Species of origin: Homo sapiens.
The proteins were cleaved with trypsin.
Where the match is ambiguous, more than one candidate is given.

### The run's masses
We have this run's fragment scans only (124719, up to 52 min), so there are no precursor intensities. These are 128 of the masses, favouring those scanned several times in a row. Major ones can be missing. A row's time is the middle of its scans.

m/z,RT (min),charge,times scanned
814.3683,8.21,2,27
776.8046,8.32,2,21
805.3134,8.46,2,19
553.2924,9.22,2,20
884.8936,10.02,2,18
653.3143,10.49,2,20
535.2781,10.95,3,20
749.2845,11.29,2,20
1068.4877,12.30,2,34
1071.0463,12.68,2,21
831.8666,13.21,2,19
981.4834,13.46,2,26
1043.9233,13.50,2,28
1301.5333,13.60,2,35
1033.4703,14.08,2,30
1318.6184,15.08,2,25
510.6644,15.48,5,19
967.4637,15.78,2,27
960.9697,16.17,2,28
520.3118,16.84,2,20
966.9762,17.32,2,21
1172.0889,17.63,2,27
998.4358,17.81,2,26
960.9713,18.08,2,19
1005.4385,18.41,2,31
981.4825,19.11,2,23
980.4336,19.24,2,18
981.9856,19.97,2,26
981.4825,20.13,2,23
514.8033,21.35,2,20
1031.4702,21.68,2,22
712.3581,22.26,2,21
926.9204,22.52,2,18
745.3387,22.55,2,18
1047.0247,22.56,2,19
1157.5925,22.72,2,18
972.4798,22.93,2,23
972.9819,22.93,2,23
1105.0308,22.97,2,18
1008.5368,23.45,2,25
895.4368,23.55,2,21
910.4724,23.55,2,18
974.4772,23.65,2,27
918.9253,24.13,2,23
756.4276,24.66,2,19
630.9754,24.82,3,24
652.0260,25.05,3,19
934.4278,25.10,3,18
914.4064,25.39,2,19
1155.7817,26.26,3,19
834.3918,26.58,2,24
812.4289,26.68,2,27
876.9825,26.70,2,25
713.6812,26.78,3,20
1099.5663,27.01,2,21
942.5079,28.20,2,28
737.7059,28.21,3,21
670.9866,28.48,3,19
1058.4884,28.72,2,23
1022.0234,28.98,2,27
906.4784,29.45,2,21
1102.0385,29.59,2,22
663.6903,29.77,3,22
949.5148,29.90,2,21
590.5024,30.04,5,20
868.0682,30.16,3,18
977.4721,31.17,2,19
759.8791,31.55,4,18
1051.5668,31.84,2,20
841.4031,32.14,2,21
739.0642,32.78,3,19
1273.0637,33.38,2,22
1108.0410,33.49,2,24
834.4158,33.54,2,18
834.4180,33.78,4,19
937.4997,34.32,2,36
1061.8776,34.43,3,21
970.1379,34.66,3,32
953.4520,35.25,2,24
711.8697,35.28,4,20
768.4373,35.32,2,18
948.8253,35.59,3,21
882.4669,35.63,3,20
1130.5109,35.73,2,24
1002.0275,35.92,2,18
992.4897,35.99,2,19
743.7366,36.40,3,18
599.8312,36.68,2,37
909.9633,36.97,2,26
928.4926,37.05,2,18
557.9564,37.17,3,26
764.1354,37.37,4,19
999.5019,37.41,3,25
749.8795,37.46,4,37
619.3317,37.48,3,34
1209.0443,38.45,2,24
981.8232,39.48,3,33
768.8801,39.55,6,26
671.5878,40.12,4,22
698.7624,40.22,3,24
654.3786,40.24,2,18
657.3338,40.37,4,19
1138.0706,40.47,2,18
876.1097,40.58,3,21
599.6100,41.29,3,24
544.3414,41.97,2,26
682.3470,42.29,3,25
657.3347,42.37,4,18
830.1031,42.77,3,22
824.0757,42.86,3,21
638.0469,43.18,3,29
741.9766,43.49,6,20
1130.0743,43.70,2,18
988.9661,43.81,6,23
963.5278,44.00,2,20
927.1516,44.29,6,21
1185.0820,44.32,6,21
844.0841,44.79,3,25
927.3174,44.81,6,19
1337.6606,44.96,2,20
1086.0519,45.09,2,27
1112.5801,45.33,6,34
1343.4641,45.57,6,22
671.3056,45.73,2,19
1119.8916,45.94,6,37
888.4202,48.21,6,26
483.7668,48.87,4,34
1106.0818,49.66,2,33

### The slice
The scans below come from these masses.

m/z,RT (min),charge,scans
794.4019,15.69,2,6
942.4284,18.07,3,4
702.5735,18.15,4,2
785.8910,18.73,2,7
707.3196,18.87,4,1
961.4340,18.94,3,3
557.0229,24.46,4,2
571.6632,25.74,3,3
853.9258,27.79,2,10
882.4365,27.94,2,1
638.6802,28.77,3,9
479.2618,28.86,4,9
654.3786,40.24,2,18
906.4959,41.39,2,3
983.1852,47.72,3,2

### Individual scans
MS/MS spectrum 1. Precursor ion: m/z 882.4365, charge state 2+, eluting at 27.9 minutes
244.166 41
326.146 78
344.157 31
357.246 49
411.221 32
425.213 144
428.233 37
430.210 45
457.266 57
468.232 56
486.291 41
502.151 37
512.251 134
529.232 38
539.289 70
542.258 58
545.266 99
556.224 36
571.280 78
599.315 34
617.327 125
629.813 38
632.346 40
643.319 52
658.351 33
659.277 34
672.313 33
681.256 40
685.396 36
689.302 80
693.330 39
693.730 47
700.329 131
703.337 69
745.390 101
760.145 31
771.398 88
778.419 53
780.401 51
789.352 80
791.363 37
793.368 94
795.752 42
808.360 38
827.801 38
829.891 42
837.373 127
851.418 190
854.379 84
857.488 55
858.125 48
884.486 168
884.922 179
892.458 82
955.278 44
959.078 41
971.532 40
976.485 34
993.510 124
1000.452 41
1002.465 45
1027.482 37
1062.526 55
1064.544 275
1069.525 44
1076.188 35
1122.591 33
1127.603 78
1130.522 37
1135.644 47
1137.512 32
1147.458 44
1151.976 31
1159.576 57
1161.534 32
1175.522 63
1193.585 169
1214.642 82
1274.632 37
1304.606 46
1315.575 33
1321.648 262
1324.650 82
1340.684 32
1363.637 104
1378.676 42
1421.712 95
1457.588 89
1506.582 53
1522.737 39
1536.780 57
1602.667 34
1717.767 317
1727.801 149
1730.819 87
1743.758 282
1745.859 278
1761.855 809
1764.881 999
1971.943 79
Rank 1: [Carbamidomethyl]-ANTVQEATFQMELPK - medium, 70%
Matched peaks:
y2	244.166
b3-H2O	326.146
b3	344.157
y3	357.246
b4-H2O	425.213
y4	486.291
b5	571.280
y5-H2O	599.315
y5	617.327
b6	700.329
y6	745.390
y7	892.458
y8-NH3	976.485
y8	993.510
b9-NH3	1002.465
y9	1064.544
b10-NH3	1130.522
y10	1193.585
y11-NH3	1304.606
y11	1321.648

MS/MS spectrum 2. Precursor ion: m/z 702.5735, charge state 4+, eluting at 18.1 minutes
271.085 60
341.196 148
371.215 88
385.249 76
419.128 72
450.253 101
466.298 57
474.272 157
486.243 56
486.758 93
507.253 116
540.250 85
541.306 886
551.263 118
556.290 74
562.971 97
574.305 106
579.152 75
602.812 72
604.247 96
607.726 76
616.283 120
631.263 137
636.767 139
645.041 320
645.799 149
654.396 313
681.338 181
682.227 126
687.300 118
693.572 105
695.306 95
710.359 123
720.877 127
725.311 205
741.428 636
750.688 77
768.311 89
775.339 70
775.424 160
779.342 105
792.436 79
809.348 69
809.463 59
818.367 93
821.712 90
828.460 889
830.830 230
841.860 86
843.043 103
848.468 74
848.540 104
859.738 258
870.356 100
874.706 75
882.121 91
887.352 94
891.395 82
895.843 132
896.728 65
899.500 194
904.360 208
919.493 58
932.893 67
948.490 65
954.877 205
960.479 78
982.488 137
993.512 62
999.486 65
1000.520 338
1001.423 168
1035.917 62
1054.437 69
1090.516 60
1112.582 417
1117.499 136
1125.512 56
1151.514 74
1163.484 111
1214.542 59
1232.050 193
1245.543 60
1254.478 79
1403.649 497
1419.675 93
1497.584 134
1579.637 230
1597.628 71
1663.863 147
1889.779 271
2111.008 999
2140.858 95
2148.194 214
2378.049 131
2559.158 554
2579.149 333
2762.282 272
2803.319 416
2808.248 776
Rank 1: FT[Dehydrated]PTETNKAEQC[Carbamidomethyl]C[Carbamidomethyl]EETASSISLHGK - very low, 35%; alternatively FTPT[Dehydrated]ETNKAEQC[Carbamidomethyl]C[Carbamidomethyl]EETASSISLHGK - very low, 30%; alternatively FTPTE[Dehydrated]TNKAEQC[Carbamidomethyl]C[Carbamidomethyl]EETASSISLHGK - very low, 20%
Matched peaks for the first candidate:
y3	341.196
y7(2+)	371.215
internal C[Carbamidomethyl]EE	419.128
y9(2+)	450.253
b5-H2O	540.250
y5	541.306
b10(2+)	551.263
y11-H2O(2+)	556.290
internal C[Carbamidomethyl]C[Carbamidomethyl]EE	579.152
y6	654.396
b12(2+)	695.306
y7	741.428
y20(3+)	750.688
b13(2+)	775.339
y8	828.460
b14-H2O(2+)	830.830
y23(3+)	859.738
b15-NH3(2+)	895.843
y9	899.500
b15(2+)	904.360
b16(2+)	954.877
y20(2+)	1125.512
y22-NH3(2+)	1232.050
y17-NH3	1889.779
y23-H2O	2559.158

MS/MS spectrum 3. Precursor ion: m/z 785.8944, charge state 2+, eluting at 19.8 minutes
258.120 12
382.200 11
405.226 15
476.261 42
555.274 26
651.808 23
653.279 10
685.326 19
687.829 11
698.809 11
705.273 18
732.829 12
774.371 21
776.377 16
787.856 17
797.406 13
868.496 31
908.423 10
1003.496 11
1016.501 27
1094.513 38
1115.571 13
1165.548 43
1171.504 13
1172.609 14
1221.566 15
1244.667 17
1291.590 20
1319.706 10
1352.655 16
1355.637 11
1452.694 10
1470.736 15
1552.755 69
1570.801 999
Rank 1: TN[Ammonia-loss]EKVELQELNDR - low, 40%
Matched peaks:
b5	555.274
y6	774.371
b7	797.406
b8-NH3	908.423
y8	1016.501
y9	1115.571
y12-NH3	1452.694

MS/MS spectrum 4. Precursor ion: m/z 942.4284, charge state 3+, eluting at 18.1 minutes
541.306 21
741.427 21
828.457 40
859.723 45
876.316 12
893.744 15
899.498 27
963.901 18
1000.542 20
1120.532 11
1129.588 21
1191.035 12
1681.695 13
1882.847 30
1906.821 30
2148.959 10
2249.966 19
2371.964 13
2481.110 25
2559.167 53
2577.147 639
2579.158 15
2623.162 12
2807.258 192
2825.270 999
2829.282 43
Rank 1: FTPTETNKAEQC[Carbamidomethyl]C[Carbamidomethyl]EETASSISLHGK - fairly high, 90%
Matched peaks:
y5	541.306
y7	741.427
y8	828.457
y23(3+)	859.723
y9	899.498
b16(2+)	963.901
y10	1000.542
y11	1129.588
y17	1906.821
y19	2148.959
b21	2371.964
y23-H2O	2559.167
y23	2577.147
precursor	2825.270

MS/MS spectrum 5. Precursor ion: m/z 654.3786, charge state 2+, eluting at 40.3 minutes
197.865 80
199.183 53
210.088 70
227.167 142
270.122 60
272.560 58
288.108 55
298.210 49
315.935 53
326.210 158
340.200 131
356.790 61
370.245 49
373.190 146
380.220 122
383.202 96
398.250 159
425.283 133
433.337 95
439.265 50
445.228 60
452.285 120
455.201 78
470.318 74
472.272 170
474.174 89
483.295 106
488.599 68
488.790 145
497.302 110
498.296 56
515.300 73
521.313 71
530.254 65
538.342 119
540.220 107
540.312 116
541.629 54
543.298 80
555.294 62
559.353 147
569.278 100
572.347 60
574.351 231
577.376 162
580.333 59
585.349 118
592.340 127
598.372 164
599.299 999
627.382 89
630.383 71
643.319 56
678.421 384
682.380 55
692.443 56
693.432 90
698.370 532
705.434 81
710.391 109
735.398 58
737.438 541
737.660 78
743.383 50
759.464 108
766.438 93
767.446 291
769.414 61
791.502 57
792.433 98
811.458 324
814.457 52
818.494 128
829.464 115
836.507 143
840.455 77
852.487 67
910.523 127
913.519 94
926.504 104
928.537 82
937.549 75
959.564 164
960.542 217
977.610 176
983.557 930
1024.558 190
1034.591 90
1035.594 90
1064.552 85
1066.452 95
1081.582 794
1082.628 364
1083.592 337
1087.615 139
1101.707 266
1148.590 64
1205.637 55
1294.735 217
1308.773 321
Rank 1: LLGNVLVC[Carbamidomethyl]VLAH - high, 99%
Matched peaks:
a2	199.183
y3	340.200
internal LVC[Carbamidomethyl]	373.190
y4	439.265
b5	497.302
y5	599.299
b7-NH3	692.443
y6	698.370
y7	811.458
y8	910.523
y9	1024.558
y10-NH3	1064.552
y10	1081.582

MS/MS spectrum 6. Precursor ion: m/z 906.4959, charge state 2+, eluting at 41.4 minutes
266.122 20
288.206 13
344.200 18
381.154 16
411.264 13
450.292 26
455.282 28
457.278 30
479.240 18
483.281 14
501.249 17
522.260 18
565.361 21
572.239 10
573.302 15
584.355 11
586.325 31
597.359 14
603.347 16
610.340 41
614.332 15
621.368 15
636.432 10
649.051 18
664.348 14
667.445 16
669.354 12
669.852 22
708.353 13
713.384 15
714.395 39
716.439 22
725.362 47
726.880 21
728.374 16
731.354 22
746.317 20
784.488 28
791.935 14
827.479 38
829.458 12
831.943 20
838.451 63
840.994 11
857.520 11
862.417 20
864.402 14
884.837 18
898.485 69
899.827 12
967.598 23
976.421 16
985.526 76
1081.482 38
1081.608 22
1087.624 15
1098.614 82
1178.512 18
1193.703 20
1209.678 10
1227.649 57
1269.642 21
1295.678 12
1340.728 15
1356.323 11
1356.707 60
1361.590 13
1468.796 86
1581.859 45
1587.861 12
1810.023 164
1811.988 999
Rank 1: MVLLEQLFLDHNALR - high, 99%
Matched peaks:
y2	288.206
b3	344.200
b4	457.278
b5	586.325
y5	610.340
y11-H2O(2+)	669.354
y11-NH3(2+)	669.852
y6-NH3	708.353
b6	714.395
y6	725.362
b7	827.479
y7	838.451
y8	985.526
b9	1087.624
y9	1098.614
y12	1468.796
y13	1581.859
precursor	1811.988

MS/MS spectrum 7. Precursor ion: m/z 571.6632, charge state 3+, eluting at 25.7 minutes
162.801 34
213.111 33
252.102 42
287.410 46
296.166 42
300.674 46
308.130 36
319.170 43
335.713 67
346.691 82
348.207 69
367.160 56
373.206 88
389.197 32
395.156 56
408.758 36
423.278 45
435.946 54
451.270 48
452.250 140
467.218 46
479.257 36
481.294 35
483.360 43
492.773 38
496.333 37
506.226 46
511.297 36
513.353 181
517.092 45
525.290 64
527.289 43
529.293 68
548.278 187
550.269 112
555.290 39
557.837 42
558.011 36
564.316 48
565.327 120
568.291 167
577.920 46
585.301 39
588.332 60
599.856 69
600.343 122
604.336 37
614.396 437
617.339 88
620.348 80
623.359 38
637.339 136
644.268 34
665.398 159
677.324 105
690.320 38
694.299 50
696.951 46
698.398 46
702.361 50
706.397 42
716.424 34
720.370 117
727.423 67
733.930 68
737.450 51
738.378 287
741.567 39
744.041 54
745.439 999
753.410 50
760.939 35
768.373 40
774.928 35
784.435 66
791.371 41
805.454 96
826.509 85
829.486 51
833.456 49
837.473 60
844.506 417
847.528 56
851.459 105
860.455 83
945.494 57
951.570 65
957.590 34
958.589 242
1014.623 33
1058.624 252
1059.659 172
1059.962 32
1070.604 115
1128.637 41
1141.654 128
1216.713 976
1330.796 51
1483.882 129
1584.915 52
Rank 1: QTGPISATLVMTRPIK - high, 99%
Matched peaks:
b4-NH3	367.160
internal ISAT	373.206
internal MTR	389.197
b5-H2O	479.257
y4-NH3	496.333
y4	513.353
y11-H2O(2+)	599.856
y11-NH3(2+)	600.343
y5	614.396
b7-H2O	637.339
y12(2+)	665.398
y6-H2O	727.423
y14-NH3(2+)	733.930
b8-H2O	738.378
y6	745.439
b15-H2O(2+)	774.928
y15-NH3(2+)	784.435
y7-H2O	826.509
y7	844.506
b9-H2O	851.459
y8	957.590
y9	1058.624
y11	1216.713
y14	1483.882
y15	1584.915

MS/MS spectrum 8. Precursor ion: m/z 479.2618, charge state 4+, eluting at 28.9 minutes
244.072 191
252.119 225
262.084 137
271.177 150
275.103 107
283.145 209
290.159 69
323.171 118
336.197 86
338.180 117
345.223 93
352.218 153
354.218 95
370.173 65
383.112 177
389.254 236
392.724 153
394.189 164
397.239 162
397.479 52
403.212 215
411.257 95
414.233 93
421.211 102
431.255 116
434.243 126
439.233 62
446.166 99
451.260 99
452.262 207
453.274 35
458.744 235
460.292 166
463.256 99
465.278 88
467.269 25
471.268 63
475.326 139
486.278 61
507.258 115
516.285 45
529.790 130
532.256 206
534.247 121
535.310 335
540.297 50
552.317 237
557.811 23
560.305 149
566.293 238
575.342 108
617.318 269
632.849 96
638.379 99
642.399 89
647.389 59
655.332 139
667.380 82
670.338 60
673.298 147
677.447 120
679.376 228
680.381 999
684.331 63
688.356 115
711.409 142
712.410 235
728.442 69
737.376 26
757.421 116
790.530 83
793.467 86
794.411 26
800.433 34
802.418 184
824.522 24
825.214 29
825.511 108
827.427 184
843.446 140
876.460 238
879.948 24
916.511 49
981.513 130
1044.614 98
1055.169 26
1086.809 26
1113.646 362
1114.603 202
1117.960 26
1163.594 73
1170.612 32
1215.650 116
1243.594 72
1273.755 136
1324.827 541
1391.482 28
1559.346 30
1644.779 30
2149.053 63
Rank 1: SLHTLFGDKLC[Carbamidomethyl]T[Dehydrated]VATLR - very low, 35%
Matched peaks:
y2-NH3	271.177
b3	338.180
y3	389.254
b4	439.233
y4	460.292
b5	552.317
y6	642.399
y7	802.418
b9-H2O	981.513
y11	1215.650

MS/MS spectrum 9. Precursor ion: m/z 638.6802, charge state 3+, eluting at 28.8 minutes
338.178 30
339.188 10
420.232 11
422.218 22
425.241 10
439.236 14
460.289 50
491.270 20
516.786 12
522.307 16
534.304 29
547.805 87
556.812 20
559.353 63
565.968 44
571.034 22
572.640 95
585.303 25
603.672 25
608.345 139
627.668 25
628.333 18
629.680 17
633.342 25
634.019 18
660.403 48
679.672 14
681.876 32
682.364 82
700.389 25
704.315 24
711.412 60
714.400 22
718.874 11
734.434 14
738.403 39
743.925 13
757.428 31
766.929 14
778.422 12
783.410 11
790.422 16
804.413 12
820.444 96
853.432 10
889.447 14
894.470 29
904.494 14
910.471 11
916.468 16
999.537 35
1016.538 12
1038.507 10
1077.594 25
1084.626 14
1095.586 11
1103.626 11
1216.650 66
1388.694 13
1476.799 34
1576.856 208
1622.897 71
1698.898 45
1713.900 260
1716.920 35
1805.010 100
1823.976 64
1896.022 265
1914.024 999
Rank 1: no peptide assigned

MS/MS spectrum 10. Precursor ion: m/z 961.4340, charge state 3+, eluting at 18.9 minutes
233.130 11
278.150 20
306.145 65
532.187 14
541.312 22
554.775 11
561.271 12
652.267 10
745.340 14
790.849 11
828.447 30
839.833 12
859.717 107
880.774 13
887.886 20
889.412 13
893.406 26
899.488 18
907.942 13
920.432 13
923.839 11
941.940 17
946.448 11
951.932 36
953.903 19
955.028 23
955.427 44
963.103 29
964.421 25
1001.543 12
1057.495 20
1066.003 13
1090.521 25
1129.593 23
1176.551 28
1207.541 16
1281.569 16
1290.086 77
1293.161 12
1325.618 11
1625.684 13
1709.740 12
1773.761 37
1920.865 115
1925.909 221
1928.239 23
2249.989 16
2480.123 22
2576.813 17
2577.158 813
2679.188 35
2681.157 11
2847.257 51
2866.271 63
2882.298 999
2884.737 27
Rank 1: [Carbamidomethyl]-FTPTETNKAEQC[Carbamidomethyl]C[Carbamidomethyl]EETASSISLHGK - very low, 35%
Matched peaks:
a2	278.150
b2	306.145
y5	541.312
y8	828.447
y24(3+)	893.406
y9	899.488
y17(2+)	953.903
precursor-H2O(3+)	955.427
y11	1129.593
b10	1176.551
y20	2249.989
y22	2480.123
y23	2577.158
b23	2679.188
precursor	2882.298

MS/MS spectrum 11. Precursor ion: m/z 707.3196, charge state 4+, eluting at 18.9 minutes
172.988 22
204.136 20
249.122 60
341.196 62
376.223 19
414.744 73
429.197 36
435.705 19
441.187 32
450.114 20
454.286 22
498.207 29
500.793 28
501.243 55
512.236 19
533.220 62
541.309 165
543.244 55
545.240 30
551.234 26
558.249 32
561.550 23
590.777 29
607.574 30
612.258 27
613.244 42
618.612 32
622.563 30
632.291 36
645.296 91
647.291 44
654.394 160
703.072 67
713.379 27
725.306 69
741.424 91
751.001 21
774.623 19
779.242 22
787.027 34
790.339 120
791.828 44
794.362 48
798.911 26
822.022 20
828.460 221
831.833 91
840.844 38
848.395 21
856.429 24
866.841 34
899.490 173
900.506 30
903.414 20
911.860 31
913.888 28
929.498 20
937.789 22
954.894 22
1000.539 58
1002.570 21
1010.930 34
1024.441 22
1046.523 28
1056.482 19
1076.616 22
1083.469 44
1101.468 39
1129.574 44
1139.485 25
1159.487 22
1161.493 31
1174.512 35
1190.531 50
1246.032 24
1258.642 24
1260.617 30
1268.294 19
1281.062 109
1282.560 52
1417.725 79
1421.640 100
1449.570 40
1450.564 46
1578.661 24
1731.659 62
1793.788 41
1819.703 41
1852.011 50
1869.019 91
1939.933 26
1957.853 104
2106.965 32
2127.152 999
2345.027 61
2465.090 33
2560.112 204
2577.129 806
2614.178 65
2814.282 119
Relative to scan 4, this peptide measures about 0.99 Da heavier. The peaks in common include that scan's y5, y7, y8, y9, y10 and y11.
Rank 1: FTPTETN[Deamidated]KAEQC[Carbamidomethyl]C[Carbamidomethyl]EETASSISLHGK - medium, 65%; alternatively FTPTETNKAEQ[Deamidated]C[Carbamidomethyl]C[Carbamidomethyl]EETASSISLHGK - very low, 15%
Matched peaks for the first candidate:
y2	204.136
b2	249.122
y3	341.196
internal TPTE	429.197
internal C[Carbamidomethyl]C[Carbamidomethyl]E	450.114
y4	454.286
y5	541.309
b5-H2O	558.249
y6	654.394
precursor-NH3(4+)	703.072
y7	741.424
y20(3+)	751.001
y8	828.460
b14-NH3(2+)	840.844
y9	899.490
b8-NH3	903.414
y10	1000.539
y11	1129.574
y21(2+)	1190.531
y12	1258.642
y23-NH3(2+)	1281.062
y14	1578.661
y23-H2O	2560.112

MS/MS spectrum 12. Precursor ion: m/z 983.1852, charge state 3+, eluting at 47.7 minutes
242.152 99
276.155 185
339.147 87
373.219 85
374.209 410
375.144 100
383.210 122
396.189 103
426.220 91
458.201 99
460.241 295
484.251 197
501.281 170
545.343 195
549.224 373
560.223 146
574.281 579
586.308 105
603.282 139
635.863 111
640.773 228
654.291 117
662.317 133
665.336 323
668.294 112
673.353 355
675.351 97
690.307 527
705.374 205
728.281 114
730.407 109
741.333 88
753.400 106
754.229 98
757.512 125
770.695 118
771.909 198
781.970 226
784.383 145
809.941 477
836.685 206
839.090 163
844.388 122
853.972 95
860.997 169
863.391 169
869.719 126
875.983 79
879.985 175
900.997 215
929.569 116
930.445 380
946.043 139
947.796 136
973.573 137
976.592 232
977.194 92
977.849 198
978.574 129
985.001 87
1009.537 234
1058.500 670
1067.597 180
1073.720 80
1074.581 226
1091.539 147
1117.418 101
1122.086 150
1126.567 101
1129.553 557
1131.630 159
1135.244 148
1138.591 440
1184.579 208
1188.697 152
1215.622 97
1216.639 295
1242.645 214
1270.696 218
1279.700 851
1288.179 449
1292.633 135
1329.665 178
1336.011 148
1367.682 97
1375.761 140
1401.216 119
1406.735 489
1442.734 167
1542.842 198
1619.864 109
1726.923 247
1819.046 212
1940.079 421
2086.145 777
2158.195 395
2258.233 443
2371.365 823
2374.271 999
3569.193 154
Rank 1: DSSTWLTAFVLK[Carbamidomethyl]VLSLAQEQVGGSPEK - medium, 70%
Matched peaks:
y2	276.155
y4	460.241
internal FVLK[Carbamidomethyl]	545.343
y6	574.281
a6	662.317
y13(2+)	665.336
y7	673.353
b6	690.307
b13(2+)	753.400
y8-NH3	784.383
b14(2+)	809.941
b8-H2O	844.388
b16-H2O(2+)	900.997
y9	930.445
precursor-H2O(3+)	977.194
b18(2+)	1009.537
y10	1058.500
y11	1129.553
y12	1242.645
y23-NH3(2+)	1270.696
b24(2+)	1288.179
y13	1329.665
b26(2+)	1401.216
b12	1406.735
y14	1442.734
y16	1726.923
y19	2086.145
y21	2258.233
y22	2371.365
b21	2374.271

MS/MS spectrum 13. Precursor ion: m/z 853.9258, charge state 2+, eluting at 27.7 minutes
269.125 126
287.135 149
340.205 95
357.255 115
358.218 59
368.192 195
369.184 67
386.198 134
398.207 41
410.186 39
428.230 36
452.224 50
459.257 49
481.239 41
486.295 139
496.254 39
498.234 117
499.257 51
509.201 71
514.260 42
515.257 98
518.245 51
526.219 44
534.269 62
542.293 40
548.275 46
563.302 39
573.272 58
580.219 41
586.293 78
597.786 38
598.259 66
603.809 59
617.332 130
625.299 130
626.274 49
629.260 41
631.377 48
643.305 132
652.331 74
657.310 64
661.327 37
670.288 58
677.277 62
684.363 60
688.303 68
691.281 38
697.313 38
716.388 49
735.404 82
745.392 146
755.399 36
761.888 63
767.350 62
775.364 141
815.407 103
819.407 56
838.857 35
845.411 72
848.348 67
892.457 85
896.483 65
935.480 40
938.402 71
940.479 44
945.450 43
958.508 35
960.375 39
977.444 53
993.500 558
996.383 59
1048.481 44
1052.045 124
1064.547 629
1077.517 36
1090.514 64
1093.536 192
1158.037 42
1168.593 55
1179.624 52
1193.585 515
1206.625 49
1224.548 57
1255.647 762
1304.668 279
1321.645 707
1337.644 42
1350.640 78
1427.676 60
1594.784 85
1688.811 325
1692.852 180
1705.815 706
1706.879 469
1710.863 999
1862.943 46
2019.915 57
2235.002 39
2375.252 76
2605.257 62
Rank 1: ANTVQEATFQMELPK - high, 99%
Matched peaks:
b3-H2O	269.125
b3	287.135
b4-H2O	368.192
b4	386.198
y4	486.295
b5-H2O	496.254
b5	514.260
y5	617.332
b6-H2O	625.299
b6-NH3	626.274
b6	643.305
y11(2+)	661.327
b7-NH3	697.313
y6	745.392
precursor-NH3(2+)	845.411
y7	892.457
y8	993.500
y9	1064.547
b10	1090.514
y10	1193.585
y11	1321.645

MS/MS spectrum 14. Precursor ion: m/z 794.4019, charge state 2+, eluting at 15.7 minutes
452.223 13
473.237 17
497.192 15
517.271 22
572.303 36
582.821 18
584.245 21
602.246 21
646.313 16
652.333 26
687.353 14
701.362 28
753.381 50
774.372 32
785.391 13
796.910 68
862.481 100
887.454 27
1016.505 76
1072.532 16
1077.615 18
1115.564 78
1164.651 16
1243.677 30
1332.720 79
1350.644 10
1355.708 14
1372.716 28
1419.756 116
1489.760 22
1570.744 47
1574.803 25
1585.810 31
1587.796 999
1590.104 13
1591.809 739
Rank 1: TNEKVELQELNDR - fairly high, 90%
Matched peaks:
b4	473.237
y4	517.271
b5	572.303
y5	646.313
y6	774.372
precursor-H2O(2+)	785.391
y7	887.454
y8	1016.505
y9	1115.564
y10	1243.677
y11	1372.716
precursor	1587.796

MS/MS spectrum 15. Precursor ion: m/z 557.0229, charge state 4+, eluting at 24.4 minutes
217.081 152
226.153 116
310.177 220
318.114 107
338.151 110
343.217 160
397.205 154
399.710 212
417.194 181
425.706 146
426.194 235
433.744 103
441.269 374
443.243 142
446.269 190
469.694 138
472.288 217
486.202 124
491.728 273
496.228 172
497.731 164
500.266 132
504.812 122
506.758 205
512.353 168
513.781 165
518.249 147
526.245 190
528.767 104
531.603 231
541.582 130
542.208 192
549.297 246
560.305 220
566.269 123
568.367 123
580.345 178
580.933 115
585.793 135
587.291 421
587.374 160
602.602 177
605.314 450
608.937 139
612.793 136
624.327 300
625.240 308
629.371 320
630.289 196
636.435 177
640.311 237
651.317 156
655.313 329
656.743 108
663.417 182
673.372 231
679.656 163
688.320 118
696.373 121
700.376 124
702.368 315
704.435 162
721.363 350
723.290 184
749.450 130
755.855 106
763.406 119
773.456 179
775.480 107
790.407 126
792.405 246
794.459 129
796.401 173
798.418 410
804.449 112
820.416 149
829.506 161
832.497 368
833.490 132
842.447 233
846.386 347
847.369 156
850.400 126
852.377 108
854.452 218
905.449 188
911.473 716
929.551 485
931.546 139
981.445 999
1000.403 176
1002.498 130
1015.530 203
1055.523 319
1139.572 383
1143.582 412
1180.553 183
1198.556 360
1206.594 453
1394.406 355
Rank 1: KPDVSHGEMVSGFGPIYNYK - fairly high, 90%
Matched peaks:
b2	226.153
y2	310.177
b8-NH3(2+)	417.194
b8(2+)	425.706
y4	587.291
b12(2+)	612.793
y5	700.376
b7	721.363
b8	850.400
y7	854.452
b9	981.445

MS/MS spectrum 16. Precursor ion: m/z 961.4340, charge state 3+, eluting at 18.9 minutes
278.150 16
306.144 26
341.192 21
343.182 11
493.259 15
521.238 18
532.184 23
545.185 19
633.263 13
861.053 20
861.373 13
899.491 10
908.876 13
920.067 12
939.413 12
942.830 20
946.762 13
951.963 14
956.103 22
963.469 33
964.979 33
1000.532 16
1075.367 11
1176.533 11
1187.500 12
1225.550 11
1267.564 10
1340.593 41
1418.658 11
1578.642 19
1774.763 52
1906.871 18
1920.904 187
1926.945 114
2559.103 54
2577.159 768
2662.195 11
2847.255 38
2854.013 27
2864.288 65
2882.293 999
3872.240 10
Rank 1: [Carbamidomethyl]-FTPTETNKAEQC[Carbamidomethyl]C[Carbamidomethyl]EETASSISLHGK - very low, 35%
Matched peaks:
a2	278.150
b2	306.144
y3	341.192
y9	899.491
y10	1000.532
b10	1176.533
y13	1418.658
y23-H2O	2559.103
y23	2577.159
precursor	2882.293

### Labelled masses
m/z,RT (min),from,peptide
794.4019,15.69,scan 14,TNEKVELQELNDR
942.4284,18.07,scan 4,FTPTETNKAEQC[Carbamidomethyl]C[Carbamidomethyl]EETASSISLHGK
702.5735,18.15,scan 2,FT[Dehydrated]PTETNKAEQC[Carbamidomethyl]C[Carbamidomethyl]EETASSISLHGK (site uncertain)
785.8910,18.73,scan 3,TN[Ammonia-loss]EKVELQELNDR (only a guess)
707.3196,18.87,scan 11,FTPTETN[Deamidated]KAEQC[Carbamidomethyl]C[Carbamidomethyl]EETASSISLHGK (uncertain)
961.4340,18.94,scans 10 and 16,[Carbamidomethyl]-FTPTETNKAEQC[Carbamidomethyl]C[Carbamidomethyl]EETASSISLHGK (only a guess)
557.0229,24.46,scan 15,KPDVSHGEMVSGFGPIYNYK
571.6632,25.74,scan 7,QTGPISATLVMTRPIK
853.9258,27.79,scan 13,ANTVQEATFQMELPK
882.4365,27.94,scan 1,[Carbamidomethyl]-ANTVQEATFQMELPK (uncertain)
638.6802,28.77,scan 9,not assigned
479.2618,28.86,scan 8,SLHTLFGDKLC[Carbamidomethyl]T[Dehydrated]VATLR (only a guess)
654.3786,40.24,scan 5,LLGNVLVC[Carbamidomethyl]VLAH
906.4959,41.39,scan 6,MVLLEQLFLDHNALR
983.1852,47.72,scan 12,DSSTWLTAFVLK[Carbamidomethyl]VLSLAQEQVGGSPEK (uncertain)